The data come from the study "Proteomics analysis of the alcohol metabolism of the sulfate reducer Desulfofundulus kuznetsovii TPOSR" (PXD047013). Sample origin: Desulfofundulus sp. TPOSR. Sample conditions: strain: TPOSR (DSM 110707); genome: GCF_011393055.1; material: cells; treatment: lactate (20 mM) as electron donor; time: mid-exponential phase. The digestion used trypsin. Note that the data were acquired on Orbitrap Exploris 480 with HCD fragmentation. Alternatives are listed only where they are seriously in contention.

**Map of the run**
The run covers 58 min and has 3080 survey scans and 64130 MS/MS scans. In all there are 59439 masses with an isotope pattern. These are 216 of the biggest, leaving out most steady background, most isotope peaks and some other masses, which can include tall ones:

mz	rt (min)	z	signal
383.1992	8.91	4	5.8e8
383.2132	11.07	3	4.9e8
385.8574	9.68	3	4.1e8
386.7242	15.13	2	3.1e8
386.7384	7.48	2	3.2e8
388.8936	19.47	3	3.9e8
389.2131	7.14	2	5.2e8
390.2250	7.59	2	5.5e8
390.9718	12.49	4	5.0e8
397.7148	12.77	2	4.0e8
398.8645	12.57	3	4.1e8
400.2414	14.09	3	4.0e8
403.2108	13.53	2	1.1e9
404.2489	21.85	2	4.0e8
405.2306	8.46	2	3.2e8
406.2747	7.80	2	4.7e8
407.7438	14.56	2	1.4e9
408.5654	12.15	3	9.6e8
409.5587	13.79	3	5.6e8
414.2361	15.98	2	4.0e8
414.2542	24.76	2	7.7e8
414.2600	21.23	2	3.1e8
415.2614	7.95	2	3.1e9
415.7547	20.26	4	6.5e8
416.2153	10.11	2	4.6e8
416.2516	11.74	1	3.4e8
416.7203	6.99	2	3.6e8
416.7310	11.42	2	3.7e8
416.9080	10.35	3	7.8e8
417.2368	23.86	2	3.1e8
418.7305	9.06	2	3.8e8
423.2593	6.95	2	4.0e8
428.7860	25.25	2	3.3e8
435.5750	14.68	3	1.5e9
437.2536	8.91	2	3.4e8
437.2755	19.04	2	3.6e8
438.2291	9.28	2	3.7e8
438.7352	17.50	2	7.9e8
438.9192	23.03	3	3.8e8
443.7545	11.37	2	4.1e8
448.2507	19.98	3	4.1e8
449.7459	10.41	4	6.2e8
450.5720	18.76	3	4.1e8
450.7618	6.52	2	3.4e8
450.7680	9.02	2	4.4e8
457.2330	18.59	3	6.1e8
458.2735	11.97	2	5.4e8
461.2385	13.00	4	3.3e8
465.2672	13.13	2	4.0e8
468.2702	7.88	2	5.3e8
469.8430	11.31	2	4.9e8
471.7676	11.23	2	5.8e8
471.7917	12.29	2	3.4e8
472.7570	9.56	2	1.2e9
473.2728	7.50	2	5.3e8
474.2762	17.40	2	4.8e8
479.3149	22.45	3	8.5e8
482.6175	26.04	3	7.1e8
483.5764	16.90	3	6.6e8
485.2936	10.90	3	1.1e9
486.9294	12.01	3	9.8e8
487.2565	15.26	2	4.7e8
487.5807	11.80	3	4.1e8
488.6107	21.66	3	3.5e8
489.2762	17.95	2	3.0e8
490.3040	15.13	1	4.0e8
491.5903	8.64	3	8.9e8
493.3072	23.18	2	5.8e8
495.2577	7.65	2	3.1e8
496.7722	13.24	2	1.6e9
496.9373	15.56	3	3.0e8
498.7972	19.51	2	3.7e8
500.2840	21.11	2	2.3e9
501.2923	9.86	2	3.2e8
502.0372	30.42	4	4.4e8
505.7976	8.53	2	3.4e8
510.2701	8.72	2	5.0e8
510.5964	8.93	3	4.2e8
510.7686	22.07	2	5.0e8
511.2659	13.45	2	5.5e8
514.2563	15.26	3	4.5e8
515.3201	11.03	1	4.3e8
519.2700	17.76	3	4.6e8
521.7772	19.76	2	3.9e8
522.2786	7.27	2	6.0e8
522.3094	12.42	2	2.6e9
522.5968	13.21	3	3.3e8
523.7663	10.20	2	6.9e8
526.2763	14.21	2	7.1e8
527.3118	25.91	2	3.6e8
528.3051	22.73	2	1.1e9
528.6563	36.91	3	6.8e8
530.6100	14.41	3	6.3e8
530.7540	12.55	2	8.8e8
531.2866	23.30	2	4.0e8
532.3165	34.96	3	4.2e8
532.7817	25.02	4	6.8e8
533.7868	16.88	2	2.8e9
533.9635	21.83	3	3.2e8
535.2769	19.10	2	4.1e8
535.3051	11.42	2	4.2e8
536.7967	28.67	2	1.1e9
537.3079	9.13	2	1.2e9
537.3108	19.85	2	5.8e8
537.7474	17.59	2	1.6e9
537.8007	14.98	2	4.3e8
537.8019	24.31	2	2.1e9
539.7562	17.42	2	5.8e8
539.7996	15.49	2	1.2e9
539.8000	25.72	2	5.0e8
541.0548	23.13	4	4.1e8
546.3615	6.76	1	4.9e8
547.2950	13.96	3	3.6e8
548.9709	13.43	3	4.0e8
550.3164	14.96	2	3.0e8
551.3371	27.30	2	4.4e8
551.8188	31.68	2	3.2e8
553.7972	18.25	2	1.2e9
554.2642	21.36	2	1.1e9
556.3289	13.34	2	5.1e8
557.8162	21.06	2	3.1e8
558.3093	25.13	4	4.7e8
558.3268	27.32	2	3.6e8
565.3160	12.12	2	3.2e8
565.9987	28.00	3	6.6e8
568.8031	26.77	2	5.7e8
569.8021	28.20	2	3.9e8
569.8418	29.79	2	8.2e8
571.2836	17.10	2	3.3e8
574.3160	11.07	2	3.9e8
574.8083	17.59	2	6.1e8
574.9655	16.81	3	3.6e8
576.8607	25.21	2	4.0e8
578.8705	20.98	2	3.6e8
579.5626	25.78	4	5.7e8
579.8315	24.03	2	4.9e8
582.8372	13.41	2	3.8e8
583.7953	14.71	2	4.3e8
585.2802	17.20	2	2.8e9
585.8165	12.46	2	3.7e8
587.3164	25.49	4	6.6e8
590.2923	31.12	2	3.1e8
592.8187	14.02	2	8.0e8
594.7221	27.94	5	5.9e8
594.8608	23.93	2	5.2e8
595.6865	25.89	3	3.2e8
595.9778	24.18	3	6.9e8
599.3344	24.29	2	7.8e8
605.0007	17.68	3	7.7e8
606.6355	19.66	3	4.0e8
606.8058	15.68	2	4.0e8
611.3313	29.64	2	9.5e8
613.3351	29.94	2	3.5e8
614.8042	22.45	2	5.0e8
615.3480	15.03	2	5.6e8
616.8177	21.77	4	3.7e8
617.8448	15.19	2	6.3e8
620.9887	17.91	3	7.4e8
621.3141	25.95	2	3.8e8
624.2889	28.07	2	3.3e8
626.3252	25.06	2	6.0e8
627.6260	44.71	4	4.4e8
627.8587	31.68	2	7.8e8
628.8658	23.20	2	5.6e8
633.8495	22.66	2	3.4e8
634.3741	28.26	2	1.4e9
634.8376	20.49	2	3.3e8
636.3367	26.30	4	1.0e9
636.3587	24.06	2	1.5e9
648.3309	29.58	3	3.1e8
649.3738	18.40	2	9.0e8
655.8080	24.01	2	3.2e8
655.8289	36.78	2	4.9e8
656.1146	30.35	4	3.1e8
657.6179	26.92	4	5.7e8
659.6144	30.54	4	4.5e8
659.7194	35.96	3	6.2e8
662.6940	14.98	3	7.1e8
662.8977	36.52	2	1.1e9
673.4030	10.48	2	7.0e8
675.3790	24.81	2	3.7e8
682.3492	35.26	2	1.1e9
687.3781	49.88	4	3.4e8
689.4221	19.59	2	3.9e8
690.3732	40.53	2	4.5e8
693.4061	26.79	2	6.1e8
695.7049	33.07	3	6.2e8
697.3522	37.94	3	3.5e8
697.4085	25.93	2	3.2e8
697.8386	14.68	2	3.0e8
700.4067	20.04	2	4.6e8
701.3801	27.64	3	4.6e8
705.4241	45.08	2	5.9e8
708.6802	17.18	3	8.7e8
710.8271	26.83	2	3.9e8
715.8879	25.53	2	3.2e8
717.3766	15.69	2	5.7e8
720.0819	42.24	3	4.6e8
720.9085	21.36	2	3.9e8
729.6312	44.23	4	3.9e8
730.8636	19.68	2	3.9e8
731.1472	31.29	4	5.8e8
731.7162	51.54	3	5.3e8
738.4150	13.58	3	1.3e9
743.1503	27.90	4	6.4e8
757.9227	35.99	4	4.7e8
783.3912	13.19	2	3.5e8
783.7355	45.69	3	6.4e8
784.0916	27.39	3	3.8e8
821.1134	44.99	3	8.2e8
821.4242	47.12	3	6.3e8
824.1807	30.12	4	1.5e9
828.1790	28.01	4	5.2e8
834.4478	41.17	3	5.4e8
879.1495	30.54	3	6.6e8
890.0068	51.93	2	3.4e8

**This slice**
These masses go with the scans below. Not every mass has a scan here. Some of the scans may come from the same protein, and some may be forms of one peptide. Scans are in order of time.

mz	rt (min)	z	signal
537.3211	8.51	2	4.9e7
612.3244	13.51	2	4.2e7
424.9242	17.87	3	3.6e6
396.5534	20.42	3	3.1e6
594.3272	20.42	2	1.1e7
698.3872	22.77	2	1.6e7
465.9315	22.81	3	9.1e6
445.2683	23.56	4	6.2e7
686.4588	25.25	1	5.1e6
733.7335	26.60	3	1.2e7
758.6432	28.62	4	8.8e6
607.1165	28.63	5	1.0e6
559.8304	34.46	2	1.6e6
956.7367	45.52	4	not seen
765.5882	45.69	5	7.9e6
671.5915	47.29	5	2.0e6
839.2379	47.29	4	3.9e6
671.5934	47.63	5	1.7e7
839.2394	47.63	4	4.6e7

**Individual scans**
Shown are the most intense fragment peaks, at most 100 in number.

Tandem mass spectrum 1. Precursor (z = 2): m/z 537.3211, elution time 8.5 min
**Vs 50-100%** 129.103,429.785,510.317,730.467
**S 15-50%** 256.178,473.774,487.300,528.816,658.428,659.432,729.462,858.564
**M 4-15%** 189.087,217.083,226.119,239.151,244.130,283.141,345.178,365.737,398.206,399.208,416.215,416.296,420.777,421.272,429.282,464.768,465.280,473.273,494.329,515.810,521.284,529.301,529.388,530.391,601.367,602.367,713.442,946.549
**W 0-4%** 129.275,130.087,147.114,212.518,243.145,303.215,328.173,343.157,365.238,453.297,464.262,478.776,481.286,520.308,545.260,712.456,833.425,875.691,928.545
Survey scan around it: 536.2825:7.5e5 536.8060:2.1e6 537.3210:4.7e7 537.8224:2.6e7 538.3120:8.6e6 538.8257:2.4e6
Assigned peaks:
y1 147.11
y2 303.22
y3 416.30
y4 529.39
y5 658.43
y6 729.46
y6++ 365.24
y7++ 429.28
b2 217.08
b3 345.18
b4 416.22
b5 545.26
y1-H2O 129.10
y1-NH3 130.09
b4-H2O 398.21
a2 189.09
First choice: TDKAEILRK (0.99)
Source protein: S-adenosylmethionine synthase (metK, A0A1M6I210, Desulfofundulus thermosubterraneus)

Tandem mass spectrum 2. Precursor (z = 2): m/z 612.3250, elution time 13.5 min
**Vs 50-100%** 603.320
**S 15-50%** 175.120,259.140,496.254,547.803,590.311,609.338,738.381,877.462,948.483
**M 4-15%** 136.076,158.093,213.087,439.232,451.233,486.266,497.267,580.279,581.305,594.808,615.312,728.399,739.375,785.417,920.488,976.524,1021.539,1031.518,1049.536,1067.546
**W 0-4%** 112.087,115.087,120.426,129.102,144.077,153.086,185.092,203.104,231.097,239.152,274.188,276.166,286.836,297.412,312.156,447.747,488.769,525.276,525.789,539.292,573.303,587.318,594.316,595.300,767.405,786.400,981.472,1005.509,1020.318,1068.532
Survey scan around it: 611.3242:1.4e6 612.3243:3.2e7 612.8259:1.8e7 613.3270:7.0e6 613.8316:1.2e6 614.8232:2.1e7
Assigned peaks:
y1 175.12
y2 276.17
y3 439.23
y4 496.25
y5 609.34
y6 738.38
y7++ 447.75
y9++ 547.80
b2 231.10
b4 486.27
b5 615.31
b6 728.40
b7 785.42
b8 948.48
b9 1049.54
y1-NH3 158.09
y2-NH3 259.14
y7-NH3 877.46
y8-NH3 976.52
y8-NH3++ 488.77
y9-NH3++ 539.29
b2-H2O 213.09
b3-H2O 312.16
b7-H2O 767.41
b9-H2O 1031.52
a2 203.10
a5 587.32
a8 920.49
a9 1021.54
parent-H2O++ 603.32
imm(R-NH3) 112.09
imm(Y) 136.08
First choice: ETVREIGYTR (0.99)
Source protein: S-adenosylmethionine synthase (metK, A0A1M6I210, Desulfofundulus thermosubterraneus)

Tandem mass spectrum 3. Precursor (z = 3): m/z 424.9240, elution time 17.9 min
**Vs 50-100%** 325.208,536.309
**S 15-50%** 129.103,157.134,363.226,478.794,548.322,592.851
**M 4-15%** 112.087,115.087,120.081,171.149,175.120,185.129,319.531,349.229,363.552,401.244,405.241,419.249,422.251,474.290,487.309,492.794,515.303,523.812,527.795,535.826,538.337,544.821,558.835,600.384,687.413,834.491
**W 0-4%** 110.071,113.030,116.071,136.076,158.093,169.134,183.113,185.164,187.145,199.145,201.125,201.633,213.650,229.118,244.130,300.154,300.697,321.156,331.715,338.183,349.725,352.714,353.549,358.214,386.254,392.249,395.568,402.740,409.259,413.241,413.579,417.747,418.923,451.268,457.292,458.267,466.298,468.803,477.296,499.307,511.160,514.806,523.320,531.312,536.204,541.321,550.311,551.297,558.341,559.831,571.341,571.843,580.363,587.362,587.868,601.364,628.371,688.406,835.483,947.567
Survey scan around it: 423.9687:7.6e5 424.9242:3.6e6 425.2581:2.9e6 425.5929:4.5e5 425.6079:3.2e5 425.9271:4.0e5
Assigned peaks:
y1 175.12
y2 338.18
y3 451.27
y4 548.32
y5++ 352.71
y7++ 487.31
y7+++ 325.21
y8++ 544.82
y8+++ 363.55
y9++ 601.36
y9+++ 401.24
b2 185.13
b3 300.15
b4 413.24
b6++ 363.23
y1-NH3 158.09
y2-NH3 321.16
y6-NH3++ 422.25
y7-NH3++ 478.79
y8-NH3++ 536.31
y9-NH3++ 592.85
a2 157.13
parent-H2O+++ 418.92
parent-NH3+++ 419.25
int. LD-CO 201.13
int. LD 229.12
int. DLRR 541.32
imm(R-NH3) 112.09
imm(Y) 136.08
First choice: ALDLRRPIYR (0.99)
Source protein: S-adenosylmethionine synthase (metK, A0A1M6I210, Desulfofundulus thermosubterraneus)
Probable second peptide in the scan: VVKIFSPKLSR, 3+, precursor 425.27. Ions: b2 199.15, y5 600.38, y6 687.41, y7 834.49, y8 947.57

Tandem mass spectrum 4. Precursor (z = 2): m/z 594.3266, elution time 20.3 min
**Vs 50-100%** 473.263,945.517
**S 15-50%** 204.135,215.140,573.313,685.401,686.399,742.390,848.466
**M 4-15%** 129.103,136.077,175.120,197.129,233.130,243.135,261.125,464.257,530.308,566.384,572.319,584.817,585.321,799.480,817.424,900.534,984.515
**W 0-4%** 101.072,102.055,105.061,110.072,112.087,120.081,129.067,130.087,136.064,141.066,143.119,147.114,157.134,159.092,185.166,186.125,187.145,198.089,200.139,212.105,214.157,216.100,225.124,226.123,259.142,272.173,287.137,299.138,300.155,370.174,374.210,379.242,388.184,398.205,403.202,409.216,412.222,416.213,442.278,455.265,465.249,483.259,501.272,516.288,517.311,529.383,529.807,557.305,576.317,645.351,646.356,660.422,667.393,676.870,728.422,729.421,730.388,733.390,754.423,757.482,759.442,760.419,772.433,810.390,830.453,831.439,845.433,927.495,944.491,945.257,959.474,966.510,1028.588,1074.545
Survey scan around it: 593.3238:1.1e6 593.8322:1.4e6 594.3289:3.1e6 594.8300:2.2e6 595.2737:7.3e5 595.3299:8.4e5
Assigned peaks:
y1 147.11
y2 204.14
y4 416.21
y5 572.32
y6 685.40
y7 848.47
y8 945.52
y8++ 473.26
y9++ 529.81
b2 243.14
b6 772.43
b8 984.52
y1-H2O 129.10
y1-NH3 130.09
y2-H2O 186.13
y4-H2O 398.21
y6-H2O 667.39
y7-H2O 830.45
y7-NH3 831.44
y8-H2O 927.50
y8-H2O++ 464.26
b2-H2O 225.12
b6-H2O 754.42
b8-H2O 966.51
a1 102.06
a2 215.14
parent-H2O++ 585.32
int. PY-CO 233.13
int. PY 261.13
int. IPY 374.21
int. PYLR 530.31
int. PYLRPD 742.39
imm(R-NH3) 112.09
imm(Y) 136.08
First choice: EIPYLRPDGK (0.50) / ELPYLRPDGK (0.50)
Leucine and isoleucine cannot be told apart here.
Source protein: S-adenosylmethionine synthase (metK, A0A1M6I210, Desulfofundulus thermosubterraneus)
Probable second peptide in the scan: ASGATIIGINNR, 2+, precursor 593.83. Ions: y1 175.12, b3 216.10, b4 287.14, b5 388.18, b6 501.27, y4 516.29, y5 573.31, y6 686.40, y7 799.48, y8 900.53, y10 1028.59

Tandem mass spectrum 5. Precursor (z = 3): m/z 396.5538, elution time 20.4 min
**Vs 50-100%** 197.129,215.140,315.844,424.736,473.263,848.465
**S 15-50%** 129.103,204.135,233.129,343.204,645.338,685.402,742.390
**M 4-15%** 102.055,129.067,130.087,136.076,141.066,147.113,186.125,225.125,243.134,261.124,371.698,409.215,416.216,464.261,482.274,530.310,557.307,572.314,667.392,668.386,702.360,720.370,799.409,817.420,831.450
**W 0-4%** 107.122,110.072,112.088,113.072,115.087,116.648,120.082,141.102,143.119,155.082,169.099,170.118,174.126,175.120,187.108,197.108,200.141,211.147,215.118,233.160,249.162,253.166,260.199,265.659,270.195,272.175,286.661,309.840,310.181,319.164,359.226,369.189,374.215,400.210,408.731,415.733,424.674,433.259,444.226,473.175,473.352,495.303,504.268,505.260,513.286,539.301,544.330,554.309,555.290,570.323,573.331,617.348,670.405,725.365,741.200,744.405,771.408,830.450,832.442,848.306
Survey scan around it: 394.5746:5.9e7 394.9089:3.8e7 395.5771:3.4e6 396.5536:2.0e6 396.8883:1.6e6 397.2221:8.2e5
Assigned peaks:
y1 147.11
y2 204.14
y3 319.16
y4 416.22
y5 572.31
y5++ 286.66
y6 685.40
y6++ 343.20
y7 848.47
y7++ 424.74
y8++ 473.26
y8+++ 315.84
b2 243.13
y1-H2O 129.10
y1-NH3 130.09
y2-H2O 186.13
y2-NH3 187.11
y5-H2O 554.31
y5-NH3 555.29
y6-H2O 667.39
y7-H2O 830.45
y7-H2O++ 415.73
y8-H2O++ 464.26
b2-H2O 225.13
a1 102.06
a2 215.14
int. IP 211.15
int. PY-CO 233.13
int. PY 261.12
int. LR 270.20
int. RPD 369.19
int. YLR 433.26
int. LRPD 482.27
int. PYLR 530.31
int. PYLRPD 742.39
imm(R-NH3) 112.09
imm(Y) 136.08
First choice: EIPYLRPDGK (0.50) / ELPYLRPDGK (0.50)
Leucine and isoleucine cannot be told apart here.
Source protein: S-adenosylmethionine synthase (metK, A0A1M6I210, Desulfofundulus thermosubterraneus)

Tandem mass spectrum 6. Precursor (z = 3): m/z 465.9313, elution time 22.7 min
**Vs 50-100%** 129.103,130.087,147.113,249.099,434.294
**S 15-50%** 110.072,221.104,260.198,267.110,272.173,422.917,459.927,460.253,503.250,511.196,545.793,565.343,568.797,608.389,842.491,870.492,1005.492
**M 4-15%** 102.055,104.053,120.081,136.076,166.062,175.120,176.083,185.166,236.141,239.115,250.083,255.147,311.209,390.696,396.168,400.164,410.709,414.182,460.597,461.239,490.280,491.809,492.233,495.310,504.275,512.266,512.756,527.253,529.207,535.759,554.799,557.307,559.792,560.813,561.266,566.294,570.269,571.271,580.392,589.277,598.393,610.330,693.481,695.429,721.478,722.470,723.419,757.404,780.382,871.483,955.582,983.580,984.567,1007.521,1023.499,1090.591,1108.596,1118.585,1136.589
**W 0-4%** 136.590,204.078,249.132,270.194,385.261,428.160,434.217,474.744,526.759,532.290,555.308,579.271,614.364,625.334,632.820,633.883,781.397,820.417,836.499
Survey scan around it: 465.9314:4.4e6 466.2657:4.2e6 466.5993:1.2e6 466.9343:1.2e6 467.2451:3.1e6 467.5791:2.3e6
Assigned peaks:
y1 147.11
y2 260.20
y6 598.39
y8++ 434.29
y9++ 491.81
y10++ 565.34
y11+++ 422.92
b2 267.11
b3 414.18
b4 529.21
b9 1023.50
b10 1136.59
b10++ 568.80
y1-H2O 129.10
y1-NH3 130.09
b2-H2O 249.10
b3-H2O 396.17
b4-H2O 511.20
b6-H2O 780.38
b6-H2O++ 390.70
b8-H2O++ 474.74
b9-H2O 1005.49
b9-H2O++ 503.25
b10-H2O 1118.59
b10-H2O++ 559.79
a1 102.06
a2 239.12
a10 1108.60
parent-H2O+++ 459.93
parent-NH3+++ 460.25
int. LR 270.19
int. HFD 400.16
int. FDLR 532.29
imm(H) 110.07
imm(F) 120.08
First choice: EHFDLRPAGIIK (0.99)
Source protein: S-adenosylmethionine synthase (metK, A0A1M6I210, Desulfofundulus thermosubterraneus)

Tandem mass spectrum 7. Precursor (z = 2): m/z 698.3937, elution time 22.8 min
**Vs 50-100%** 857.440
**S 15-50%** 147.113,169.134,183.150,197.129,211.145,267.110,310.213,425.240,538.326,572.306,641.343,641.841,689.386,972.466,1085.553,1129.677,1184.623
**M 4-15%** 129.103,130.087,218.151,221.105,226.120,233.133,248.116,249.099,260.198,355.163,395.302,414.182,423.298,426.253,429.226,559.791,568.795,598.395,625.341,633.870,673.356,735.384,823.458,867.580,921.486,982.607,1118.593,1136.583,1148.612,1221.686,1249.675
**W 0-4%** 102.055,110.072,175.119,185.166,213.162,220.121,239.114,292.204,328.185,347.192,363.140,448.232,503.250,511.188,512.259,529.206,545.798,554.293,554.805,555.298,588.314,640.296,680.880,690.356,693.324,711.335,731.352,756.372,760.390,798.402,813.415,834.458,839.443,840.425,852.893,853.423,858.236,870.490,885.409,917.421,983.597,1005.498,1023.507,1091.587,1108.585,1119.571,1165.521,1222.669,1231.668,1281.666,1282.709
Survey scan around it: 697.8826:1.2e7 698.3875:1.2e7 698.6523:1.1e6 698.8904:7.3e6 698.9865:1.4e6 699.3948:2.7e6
Same neutral mass as scan 6, at another charge and at about the same time. The peaks in common include that scan's b3, b4, b9, b10, b10++, y1, y2 and y6.
Assigned peaks:
y1 147.11
y2 260.20
y6 598.40
y8 867.58
y9 982.61
y10 1129.68
y11++ 633.87
b2 267.11
b3 414.18
b4 529.21
b6 798.40
b7++ 448.23
b9 1023.51
b9++ 512.26
b10 1136.58
b10++ 568.80
b11 1249.68
b11++ 625.34
y1-H2O 129.10
y1-NH3 130.09
b2-H2O 249.10
b9-H2O 1005.50
b9-H2O++ 503.25
b10-H2O 1118.59
b10-NH3 1119.57
b10-H2O++ 559.79
b11-H2O 1231.67
a1 102.06
a2 239.11
a11 1221.69
parent-H2O++ 689.39
int. PAG 226.12
imm(H) 110.07
First choice: EHFDLRPAGIIK (0.98)
Source protein: S-adenosylmethionine synthase (metK, A0A1M6I210, Desulfofundulus thermosubterraneus)
Probable second peptide in the scan: LPVLDPSTPQEAK, 2+, precursor 697.88. Ions: b2 211.15, y2 218.15, b3 310.21, y3 347.19, b4 423.30, b5 538.33, y5 572.31, y6 673.36, y7 760.39, b8 823.46, y8 857.44, y9 972.47, y10 1085.55, y11 1184.62, y12 1281.67

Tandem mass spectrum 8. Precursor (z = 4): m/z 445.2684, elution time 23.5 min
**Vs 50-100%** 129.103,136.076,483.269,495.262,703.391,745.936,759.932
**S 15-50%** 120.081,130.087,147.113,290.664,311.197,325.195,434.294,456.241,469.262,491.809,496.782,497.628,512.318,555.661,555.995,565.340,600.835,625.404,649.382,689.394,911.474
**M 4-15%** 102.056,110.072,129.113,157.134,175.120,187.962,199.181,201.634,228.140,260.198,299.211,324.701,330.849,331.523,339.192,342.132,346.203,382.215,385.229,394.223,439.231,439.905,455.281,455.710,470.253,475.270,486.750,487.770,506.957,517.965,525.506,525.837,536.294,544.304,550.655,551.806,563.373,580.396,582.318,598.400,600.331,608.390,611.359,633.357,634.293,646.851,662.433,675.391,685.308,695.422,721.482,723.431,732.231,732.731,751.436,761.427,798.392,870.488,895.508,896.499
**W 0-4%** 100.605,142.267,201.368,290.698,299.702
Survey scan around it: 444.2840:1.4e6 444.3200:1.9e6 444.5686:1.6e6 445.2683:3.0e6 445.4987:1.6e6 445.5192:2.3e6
Relative to scan 7, this peptide measures about 382.27 Da heavier. The peaks in common include that scan's y1, y2 and y6. Shifted by that mass, divided by the ion's charge: that scan's b2 to 649.38 (b5 here), b4 to 911.47 (b7 here), b9++ to 703.39 (b12++ here), b10++ to 759.93 (b13++ here).
Assigned peaks:
y1 147.11
y2 260.20
y6 598.40
y6++ 299.70
y8++ 434.29
y9++ 491.81
y10++ 565.34
y13+++ 517.97
y14+++ 555.66
b4 512.32
b5 649.38
b5++ 325.20
b7 911.47
b7++ 456.24
b9+++ 394.22
b12++ 703.39
b12+++ 469.26
b13++ 759.93
b13+++ 506.96
y1-H2O 129.10
y1-NH3 130.09
y12-H2O++ 689.39
b9-NH3++ 582.32
a2 199.18
int. IREH 536.29
imm(E) 102.06
imm(H) 110.07
imm(F) 120.08
imm(R) 129.11
y14+++ M+1 556.00
First choice: LIREHFDLRPAGIIK (0.99)
Source protein: S-adenosylmethionine synthase (metK, A0A1M6I210, Desulfofundulus thermosubterraneus)

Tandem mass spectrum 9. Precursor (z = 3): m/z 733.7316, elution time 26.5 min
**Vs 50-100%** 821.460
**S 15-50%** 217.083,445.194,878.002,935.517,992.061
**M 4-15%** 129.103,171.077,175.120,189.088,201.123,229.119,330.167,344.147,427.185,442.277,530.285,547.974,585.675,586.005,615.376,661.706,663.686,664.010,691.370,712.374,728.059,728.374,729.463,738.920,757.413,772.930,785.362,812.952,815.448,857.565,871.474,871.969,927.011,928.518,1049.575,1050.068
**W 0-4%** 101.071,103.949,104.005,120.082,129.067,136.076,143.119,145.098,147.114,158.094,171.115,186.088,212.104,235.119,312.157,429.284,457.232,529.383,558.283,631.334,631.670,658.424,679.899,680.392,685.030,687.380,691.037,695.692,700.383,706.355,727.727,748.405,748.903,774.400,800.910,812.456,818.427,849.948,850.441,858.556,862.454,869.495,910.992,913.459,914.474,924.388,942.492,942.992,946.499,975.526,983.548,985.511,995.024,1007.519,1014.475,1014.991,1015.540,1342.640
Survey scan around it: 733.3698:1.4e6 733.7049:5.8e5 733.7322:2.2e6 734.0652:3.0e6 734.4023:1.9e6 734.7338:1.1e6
Against scan 1, the neutral mass is about 1125.55 Da heavier. The peaks in common include scan 1's b2, y1, y4, y5, y6 and y7++.
Assigned peaks:
y1 147.11
y4 529.38
y5 658.42
y6 729.46
y7 857.57
y7++ 429.28
y10++ 615.38
y11++ 679.90
y12++ 772.93
y13++ 821.46
y14++ 878.00
y15++ 935.52
y16++ 992.06
y16+++ 661.71
y17++ 1049.58
b2 217.08
b3 330.17
b4 445.19
b5 558.28
b11 1342.64
y1-H2O 129.10
y13-H2O++ 812.46
y13-NH3++ 812.95
y14-NH3++ 869.50
y15-NH3++ 927.01
y16-NH3++ 983.55
b3-H2O 312.16
b4-H2O 427.19
a2 189.09
a5 530.29
parent-H2O+++ 727.73
parent-NH3+++ 728.06
int. DI-CO 201.12
int. DI 229.12
int. DID 344.15
int. DIDL 457.23
int. PWERTD 785.36
y17++ M+1 1050.07
First choice: TDIDLPWERTDKAEILRK (0.99)
Source protein: S-adenosylmethionine synthase (metK, A0A1M6I210, Desulfofundulus thermosubterraneus)

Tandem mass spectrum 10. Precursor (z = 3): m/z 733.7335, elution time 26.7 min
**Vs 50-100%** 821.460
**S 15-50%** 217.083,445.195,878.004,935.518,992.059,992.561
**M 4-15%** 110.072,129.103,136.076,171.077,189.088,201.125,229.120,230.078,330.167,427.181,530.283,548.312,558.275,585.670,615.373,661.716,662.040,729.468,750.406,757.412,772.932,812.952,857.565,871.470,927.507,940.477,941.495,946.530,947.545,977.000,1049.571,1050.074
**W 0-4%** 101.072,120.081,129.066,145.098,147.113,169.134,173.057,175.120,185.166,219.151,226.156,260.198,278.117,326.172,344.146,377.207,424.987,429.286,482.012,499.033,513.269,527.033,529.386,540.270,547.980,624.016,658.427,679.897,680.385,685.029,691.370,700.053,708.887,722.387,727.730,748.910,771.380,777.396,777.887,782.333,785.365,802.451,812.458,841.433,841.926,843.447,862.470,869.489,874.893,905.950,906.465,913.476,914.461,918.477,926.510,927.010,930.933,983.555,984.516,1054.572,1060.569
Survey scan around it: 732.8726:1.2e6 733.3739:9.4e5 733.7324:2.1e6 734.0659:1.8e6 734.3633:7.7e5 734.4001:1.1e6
Same precursor as scan 9 and at about the same time. Shared peaks include that scan's y10++, y11++, y12++, y13++, y14++, y15++, y16++ and y17++.
Assigned peaks:
y1 147.11
y4 529.39
y5 658.43
y6 729.47
y7 857.57
y7++ 429.29
y10++ 615.37
y11++ 679.90
y12++ 772.93
y13++ 821.46
y14++ 878.00
y15++ 935.52
y15+++ 624.02
y16++ 992.06
y17++ 1049.57
y17+++ 700.05
b2 217.08
b3 330.17
b4 445.20
b5 558.28
b13++ 771.38
y1-H2O 129.10
y13-H2O++ 812.46
y13-NH3++ 812.95
y14-NH3++ 869.49
y15-H2O++ 926.51
y15-NH3++ 927.01
y16-NH3++ 983.56
b4-H2O 427.18
b5-H2O 540.27
b16-NH3++ 940.48
a2 189.09
a5 530.28
parent-H2O+++ 727.73
int. DI-CO 201.13
int. DI 229.12
int. DLP 326.17
int. DID 344.15
int. PWERTD 785.37
y15-NH3++ M+1 927.51
y16++ M+1 992.56
y17++ M+1 1050.07
First choice: TDIDLPWERTDKAEILRK (0.99)
Source protein: S-adenosylmethionine synthase (metK, A0A1M6I210, Desulfofundulus thermosubterraneus)

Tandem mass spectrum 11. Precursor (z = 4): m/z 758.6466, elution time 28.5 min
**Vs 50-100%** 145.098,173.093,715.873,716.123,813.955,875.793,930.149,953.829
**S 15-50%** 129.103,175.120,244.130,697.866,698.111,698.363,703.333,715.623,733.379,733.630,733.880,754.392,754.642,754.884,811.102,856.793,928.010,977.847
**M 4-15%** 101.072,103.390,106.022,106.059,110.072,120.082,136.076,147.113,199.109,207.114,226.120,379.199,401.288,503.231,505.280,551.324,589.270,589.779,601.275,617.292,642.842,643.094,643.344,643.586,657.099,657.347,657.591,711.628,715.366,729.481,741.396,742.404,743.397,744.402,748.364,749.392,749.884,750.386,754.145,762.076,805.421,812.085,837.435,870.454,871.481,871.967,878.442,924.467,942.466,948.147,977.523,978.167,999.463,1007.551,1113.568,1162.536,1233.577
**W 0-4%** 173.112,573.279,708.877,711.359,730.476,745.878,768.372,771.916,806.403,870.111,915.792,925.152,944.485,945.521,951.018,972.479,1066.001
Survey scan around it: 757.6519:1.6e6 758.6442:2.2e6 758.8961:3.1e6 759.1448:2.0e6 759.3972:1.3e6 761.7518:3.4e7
Assigned peaks:
y1 175.12
y3 401.29
y9++ 551.32
y11++ 708.88
y12+++ 505.28
y13++ 813.96
y14++ 871.48
y15++ 928.01
y16+++ 657.35
y19+++ 762.08
y20+++ 811.10
y21+++ 856.79
y22+++ 875.79
y23+++ 930.15
y23++++ 697.87
y24+++ 953.83
y24++++ 715.62
y25++++ 733.38
b2 173.09
b3 244.13
b6 601.28
b11++ 589.27
b13++ 703.33
b20+++ 768.37
b3-H2O 226.12
a2 145.10
a6 573.28
parent-H2O++++ 754.15
parent-NH3++++ 754.39
imm(H) 110.07
imm(F) 120.08
imm(Y) 136.08
y23++++ M+1 698.11
y23++++ M+2 698.36
y24++++ M+1 715.87
y24++++ M+2 716.12
y25++++ M+1 733.63
y25++++ M+2 733.88
parent-NH3++++ M+1 754.64
First choice: TAAYGHFGRTDIDLPWERTDKAEILR (0.99)
Source protein: S-adenosylmethionine synthase (metK, A0A1M6I210, Desulfofundulus thermosubterraneus)

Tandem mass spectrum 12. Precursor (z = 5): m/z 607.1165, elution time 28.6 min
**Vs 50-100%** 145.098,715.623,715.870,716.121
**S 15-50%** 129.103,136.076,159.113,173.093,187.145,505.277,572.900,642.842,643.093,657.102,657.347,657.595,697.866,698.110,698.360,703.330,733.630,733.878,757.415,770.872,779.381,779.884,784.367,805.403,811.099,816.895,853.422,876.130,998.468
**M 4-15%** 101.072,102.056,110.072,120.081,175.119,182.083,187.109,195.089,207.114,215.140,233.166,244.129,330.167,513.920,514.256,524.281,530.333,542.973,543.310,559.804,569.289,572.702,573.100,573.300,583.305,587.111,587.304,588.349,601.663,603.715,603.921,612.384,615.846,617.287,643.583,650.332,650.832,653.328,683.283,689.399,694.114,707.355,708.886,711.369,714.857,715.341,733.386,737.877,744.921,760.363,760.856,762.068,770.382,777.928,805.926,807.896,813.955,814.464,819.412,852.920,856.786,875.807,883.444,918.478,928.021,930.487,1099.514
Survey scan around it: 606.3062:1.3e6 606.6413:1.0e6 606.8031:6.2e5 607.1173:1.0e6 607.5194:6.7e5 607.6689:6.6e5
Same neutral mass as scan 11, in a different charge state and at about the same time. Recurring here: scan 11's y1, y11++, y12+++, y13++, y16+++, y19+++, y20+++ and y21+++.
Assigned peaks:
y1 175.12
y4 530.33
y10++ 615.85
y11++ 708.89
y12++ 757.42
y12+++ 505.28
y13++ 813.96
y13+++ 542.97
y16+++ 657.35
y19+++ 762.07
y20+++ 811.10
y21+++ 856.79
y24^5 572.70
b2 173.09
b3 244.13
b13++ 703.33
a2 145.10
parent-NH3^5 603.72
int. PWER 569.29
imm(E) 102.06
imm(H) 110.07
imm(F) 120.08
imm(Y) 136.08
y13+++ M+1 543.31
y24^5 M+1 572.90
y24^5 M+2 573.10
y24^5 M+3 573.30
parent-NH3^5 M+1 603.92
First choice: TAAYGHFGRTDIDLPWERTDKAEILR (0.99)
Source protein: S-adenosylmethionine synthase (metK, A0A1M6I210, Desulfofundulus thermosubterraneus)
Probable second peptide in the scan: ITDVMEYVSR, 2+, precursor 606.80. Ions: b2 215.14, b3 330.17, y4 524.28, y5 653.33, y6 784.37, y7 883.44, y8 998.47, y9 1099.51

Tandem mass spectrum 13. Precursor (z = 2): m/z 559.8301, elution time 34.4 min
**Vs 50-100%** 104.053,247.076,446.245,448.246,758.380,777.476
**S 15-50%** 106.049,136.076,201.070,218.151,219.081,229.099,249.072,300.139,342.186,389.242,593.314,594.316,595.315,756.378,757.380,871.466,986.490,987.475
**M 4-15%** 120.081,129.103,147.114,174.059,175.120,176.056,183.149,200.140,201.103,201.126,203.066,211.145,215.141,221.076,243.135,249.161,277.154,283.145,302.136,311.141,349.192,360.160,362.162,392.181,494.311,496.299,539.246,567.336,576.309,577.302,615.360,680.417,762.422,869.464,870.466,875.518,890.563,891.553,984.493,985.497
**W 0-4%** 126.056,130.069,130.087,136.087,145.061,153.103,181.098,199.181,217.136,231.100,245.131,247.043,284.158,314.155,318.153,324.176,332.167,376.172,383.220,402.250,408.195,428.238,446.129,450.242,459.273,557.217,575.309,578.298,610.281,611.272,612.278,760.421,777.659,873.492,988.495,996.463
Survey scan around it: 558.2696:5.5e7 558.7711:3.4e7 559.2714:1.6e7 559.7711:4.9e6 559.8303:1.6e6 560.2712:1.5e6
Assigned peaks:
y1 175.12
y3 383.22
y4 496.30
y5 567.34
y6 680.42
y7 777.48
y7++ 389.24
y8 890.56
y9++ 494.31
b2 229.10
b3 342.19
b3-H2O 324.18
a2 201.10
imm(M) 104.05
First choice: MPLPIALAHR (0.99)
Source protein: S-adenosylmethionine synthase (metK, A0A1M6I210, Desulfofundulus thermosubterraneus)

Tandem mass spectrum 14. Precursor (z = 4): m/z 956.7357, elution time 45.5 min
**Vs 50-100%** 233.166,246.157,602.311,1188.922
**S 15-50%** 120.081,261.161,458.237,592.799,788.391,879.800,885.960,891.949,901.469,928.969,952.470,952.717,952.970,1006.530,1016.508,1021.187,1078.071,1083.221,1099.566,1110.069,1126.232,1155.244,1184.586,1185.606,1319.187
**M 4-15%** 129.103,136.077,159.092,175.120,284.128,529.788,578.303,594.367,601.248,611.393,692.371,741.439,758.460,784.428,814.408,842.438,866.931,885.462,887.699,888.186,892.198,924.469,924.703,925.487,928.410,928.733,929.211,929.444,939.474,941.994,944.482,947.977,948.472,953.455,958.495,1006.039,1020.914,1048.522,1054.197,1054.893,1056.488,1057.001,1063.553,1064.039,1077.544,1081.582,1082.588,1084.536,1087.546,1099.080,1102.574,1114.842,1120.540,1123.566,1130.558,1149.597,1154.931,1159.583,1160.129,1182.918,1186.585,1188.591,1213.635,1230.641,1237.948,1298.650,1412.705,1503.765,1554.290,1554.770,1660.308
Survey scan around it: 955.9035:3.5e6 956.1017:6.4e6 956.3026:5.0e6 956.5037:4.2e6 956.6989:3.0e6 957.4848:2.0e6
Assigned peaks:
y1 175.12
y2 246.16
y4 458.24
y10++ 578.30
y12++ 692.37
y14++ 784.43
y16++ 885.46
y17++ 941.99
y18++ 1006.04
y19++ 1063.55
y20++ 1099.08
y33+++ 1188.59
b2 261.16
b15++ 814.41
b30+++ 1084.54
b32+++ 1155.24
b21-NH3++ 1120.54
b28-H2O++ 1503.77
a2 233.17
parent-NH3++++ 952.47
int. PDA 284.13
imm(F) 120.08
y16++ M+1 885.96
parent-NH3++++ M+1 952.72
parent-NH3++++ M+2 952.97
First choice: LFTSESVTEGHPDKVADQISDAILDEIIARDPDAR (0.90)
Source protein: S-adenosylmethionine synthase (metK, A0A1M6I210, Desulfofundulus thermosubterraneus)

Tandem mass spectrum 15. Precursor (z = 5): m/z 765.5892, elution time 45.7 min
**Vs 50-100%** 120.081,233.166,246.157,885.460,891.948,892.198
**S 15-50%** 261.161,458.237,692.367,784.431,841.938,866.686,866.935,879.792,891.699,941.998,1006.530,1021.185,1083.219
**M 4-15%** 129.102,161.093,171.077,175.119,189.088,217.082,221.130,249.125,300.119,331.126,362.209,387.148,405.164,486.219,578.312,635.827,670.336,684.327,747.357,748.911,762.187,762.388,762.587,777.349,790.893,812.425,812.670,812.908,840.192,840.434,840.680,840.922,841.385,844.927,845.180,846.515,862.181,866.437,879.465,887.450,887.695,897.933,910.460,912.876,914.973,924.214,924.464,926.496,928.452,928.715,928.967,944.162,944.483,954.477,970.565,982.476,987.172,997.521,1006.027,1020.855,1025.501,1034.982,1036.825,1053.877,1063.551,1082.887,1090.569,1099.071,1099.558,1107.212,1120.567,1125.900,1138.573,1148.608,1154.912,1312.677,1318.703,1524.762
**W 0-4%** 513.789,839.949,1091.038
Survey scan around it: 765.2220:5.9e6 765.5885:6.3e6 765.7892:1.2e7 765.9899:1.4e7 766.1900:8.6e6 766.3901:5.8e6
The same neutral mass as scan 14, at another charge and at about the same time. The peaks in common include scan 14's y10++, y12++, y14++, y16++, y17++, y18++, y19++ and y20++.
Assigned peaks:
y1 175.12
y2 246.16
y4 458.24
y9++ 513.79
y10++ 578.31
y11++ 635.83
y12++ 692.37
y13++ 748.91
y14++ 784.43
y15++ 841.94
y16++ 885.46
y17++ 942.00
y18++ 1006.03
y19++ 1063.55
y20++ 1099.07
y21++ 1148.61
y24++ 1318.70
y24+++ 879.47
y26+++ 944.16
y27+++ 987.17
y28+++ 1020.86
y29+++ 1053.88
y30+++ 1082.89
y31+++ 1125.90
y32+++ 1154.91
b2 261.16
b3 362.21
y10-NH3 1138.57
y18-NH3++ 997.52
y20-NH3++ 1090.57
b16-H2O++ 840.92
a2 233.17
parent-NH3^5 762.19
int. TS-CO 161.09
int. TS-H2O 171.08
int. TS 189.09
int. SE 217.08
int. FT-CO 221.13
int. FT 249.13
int. TSES 405.16
imm(F) 120.08
parent-NH3^5 M+1 762.39
parent-NH3^5 M+2 762.59
y24+++ M+1 879.79
y18++ M+1 1006.53
y28+++ M+1 1021.19
y30+++ M+1 1083.22
First choice: LFTSESVTEGHPDKVADQISDAILDEIIARDPDAR (0.99)
Source protein: S-adenosylmethionine synthase (metK, A0A1M6I210, Desulfofundulus thermosubterraneus)

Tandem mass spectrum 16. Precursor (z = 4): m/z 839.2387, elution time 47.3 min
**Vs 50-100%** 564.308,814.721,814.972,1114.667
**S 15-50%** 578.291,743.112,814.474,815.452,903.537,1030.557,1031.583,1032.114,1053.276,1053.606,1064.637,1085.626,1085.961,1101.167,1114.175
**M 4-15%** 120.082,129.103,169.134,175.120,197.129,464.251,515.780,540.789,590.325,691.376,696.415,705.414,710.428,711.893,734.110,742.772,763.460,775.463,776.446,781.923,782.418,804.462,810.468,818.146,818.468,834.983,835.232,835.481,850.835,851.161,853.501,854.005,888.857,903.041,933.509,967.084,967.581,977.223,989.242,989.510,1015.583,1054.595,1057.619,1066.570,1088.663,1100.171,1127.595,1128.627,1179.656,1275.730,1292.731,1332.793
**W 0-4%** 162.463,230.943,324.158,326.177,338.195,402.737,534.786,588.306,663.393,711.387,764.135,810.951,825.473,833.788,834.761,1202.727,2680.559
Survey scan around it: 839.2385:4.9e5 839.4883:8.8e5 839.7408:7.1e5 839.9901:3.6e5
Assigned peaks:
y1 175.12
y4 464.25
y5 578.29
y6 691.38
y7 804.46
y7++ 402.74
y8 933.51
y9 1030.56
y9++ 515.78
y10 1127.60
y10++ 564.31
y15++ 853.50
y16++ 903.04
y17++ 967.08
y20+++ 763.46
y25+++ 977.22
y26+++ 1015.58
y27+++ 1053.28
y28+++ 1085.63
y28++++ 814.47
b2 197.13
b9 1066.57
b10 1179.66
b10++ 590.33
b11 1292.73
b12++ 711.39
b18++ 1057.62
b18+++ 705.41
b19++ 1114.18
b19+++ 743.11
b20+++ 775.46
b22++ 1275.73
b22+++ 850.84
a2 169.13
parent-NH3++++ 834.98
int. PPE 324.16
b12++ M+1 711.89
y28++++ M+1 814.72
y28++++ M+2 814.97
parent-NH3++++ M+1 835.23
parent-NH3++++ M+2 835.48
y15++ M+1 854.01
y16++ M+1 903.54
y17++ M+1 967.58
y27+++ M+1 1053.61
y28+++ M+1 1085.96
First choice: VPLDQIREDLIEKVVRPIIPPELLNSTTR (0.99)
Source protein: S-adenosylmethionine synthase (metK, A0A1M6I210, Desulfofundulus thermosubterraneus)

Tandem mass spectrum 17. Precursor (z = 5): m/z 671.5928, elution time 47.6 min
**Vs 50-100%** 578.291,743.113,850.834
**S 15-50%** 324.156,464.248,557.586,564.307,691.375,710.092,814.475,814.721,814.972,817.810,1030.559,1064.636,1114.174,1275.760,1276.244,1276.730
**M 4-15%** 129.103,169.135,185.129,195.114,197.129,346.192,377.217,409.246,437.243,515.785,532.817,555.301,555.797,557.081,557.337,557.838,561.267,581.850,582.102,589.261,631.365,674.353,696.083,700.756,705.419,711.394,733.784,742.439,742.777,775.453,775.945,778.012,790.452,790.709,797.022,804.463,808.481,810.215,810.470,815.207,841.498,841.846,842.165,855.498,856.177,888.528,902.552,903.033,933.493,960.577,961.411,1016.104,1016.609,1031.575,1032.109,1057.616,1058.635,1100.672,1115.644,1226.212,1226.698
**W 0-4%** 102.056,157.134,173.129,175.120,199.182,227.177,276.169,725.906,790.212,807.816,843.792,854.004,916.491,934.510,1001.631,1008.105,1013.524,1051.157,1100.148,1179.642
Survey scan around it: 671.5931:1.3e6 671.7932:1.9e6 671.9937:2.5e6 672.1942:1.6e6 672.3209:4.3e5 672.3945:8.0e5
Same neutral mass as scan 16, at another charge and at about the same time. The peaks in common include that scan's y5, y6, y7, y8, y9, y9++, y10++ and y16++.
Assigned peaks:
y1 175.12
y2 276.17
y3 377.22
y4 464.25
y5 578.29
y6 691.38
y6++ 346.19
y7 804.46
y8 933.49
y9 1030.56
y9++ 515.79
y10++ 564.31
y16++ 903.03
b2 197.13
b10 1179.64
b12++ 711.39
b18++ 1057.62
b18+++ 705.42
b19++ 1114.17
b19+++ 743.11
b20+++ 775.45
b21+++ 807.82
b22++ 1275.76
b22+++ 850.83
b23+++ 888.53
y5-NH3 561.27
y6-NH3 674.35
y8-NH3 916.49
y9-NH3 1013.52
y10-H2O++ 555.30
y10-NH3++ 555.80
b8-NH3 934.51
a2 169.14
int. PP 195.11
int. LI-CO 199.18
int. LI 227.18
int. PPE 324.16
int. IPPE 437.24
imm(E) 102.06
First choice: VPLDQIREDLIEKVVRPIIPPELLNSTTR (0.99)
Source protein: S-adenosylmethionine synthase (metK, A0A1M6I210, Desulfofundulus thermosubterraneus)

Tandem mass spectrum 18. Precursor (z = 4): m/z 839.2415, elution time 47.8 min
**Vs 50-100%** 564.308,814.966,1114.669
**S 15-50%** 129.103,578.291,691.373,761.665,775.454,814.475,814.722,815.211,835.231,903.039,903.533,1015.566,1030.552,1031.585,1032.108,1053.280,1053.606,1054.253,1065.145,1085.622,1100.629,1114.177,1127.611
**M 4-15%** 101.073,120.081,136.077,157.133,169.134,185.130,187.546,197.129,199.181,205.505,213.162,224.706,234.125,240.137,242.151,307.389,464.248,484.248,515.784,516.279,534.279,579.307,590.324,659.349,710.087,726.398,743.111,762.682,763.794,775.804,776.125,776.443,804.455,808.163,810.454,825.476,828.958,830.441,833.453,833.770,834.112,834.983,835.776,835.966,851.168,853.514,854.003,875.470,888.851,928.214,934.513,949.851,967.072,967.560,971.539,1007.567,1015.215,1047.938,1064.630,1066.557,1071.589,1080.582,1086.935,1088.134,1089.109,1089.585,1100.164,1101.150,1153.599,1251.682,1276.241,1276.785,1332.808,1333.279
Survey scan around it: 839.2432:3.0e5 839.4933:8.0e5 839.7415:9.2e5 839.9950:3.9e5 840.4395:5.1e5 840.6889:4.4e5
Same neutral mass as scan 17, in a different charge state and at about the same time. Recurring here: that scan's y4, y5, y6, y7, y9, y9++, y10++ and y16++.
Assigned peaks:
y4 464.25
y5 578.29
y6 691.37
y7 804.46
y9 1030.55
y9++ 515.78
y10 1127.61
y10++ 564.31
y15++ 853.51
y16++ 903.04
y17++ 967.07
y19++ 1088.13
y26+++ 1015.57
y27+++ 1053.28
y28+++ 1085.62
y28++++ 814.48
b2 197.13
b9 1066.56
b10++ 590.32
b19++ 1114.18
b19+++ 743.11
b20+++ 775.45
b8-NH3 934.51
a2 169.13
parent-NH3++++ 834.98
y28++++ M+1 814.72
y28++++ M+2 814.97
y28++++ M+3 815.21
parent-NH3++++ M+1 835.23
y16++ M+1 903.53
y27+++ M+1 1053.61
First choice: VPLDQIREDLIEKVVRPIIPPELLNSTTR (0.99)
Source protein: S-adenosylmethionine synthase (metK, A0A1M6I210, Desulfofundulus thermosubterraneus)

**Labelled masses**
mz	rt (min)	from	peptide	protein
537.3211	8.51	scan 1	TDKAEILRK	metK
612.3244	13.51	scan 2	ETVREIGYTR	metK
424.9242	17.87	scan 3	ALDLRRPIYR	metK
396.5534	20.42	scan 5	EIPYLRPDGK (I or L uncertain)	metK
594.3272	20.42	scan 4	EIPYLRPDGK (I or L uncertain)	metK
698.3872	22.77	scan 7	EHFDLRPAGIIK	metK
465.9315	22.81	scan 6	EHFDLRPAGIIK	metK
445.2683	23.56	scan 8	LIREHFDLRPAGIIK	metK
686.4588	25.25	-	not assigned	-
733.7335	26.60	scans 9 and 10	TDIDLPWERTDKAEILRK	metK
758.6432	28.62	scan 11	TAAYGHFGRTDIDLPWERTDKAEILR	metK
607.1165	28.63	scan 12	TAAYGHFGRTDIDLPWERTDKAEILR	metK
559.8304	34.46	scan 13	MPLPIALAHR	metK
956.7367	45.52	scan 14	LFTSESVTEGHPDKVADQISDAILDEIIARDPDAR	metK
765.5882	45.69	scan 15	LFTSESVTEGHPDKVADQISDAILDEIIARDPDAR	metK
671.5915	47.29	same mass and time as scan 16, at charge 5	VPLDQIREDLIEKVVRPIIPPELLNSTTR	metK
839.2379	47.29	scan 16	VPLDQIREDLIEKVVRPIIPPELLNSTTR	metK
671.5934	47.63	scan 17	VPLDQIREDLIEKVVRPIIPPELLNSTTR	metK
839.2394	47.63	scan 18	VPLDQIREDLIEKVVRPIIPPELLNSTTR	metK

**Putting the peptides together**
- Scans 1, 2, 3, 4, 5, 6, 7, 8, 9, 10, 11, 12, 13, 14, 15, 16, 17 and 18: 11 peptides of S-adenosylmethionine synthase (metK, A0A1M6I210, Desulfofundulus thermosubterraneus). These scans cover residues 5-39, 71-80, 146-155, 168-177, 205-233, 340-364 and 366-392 of its 396 residues.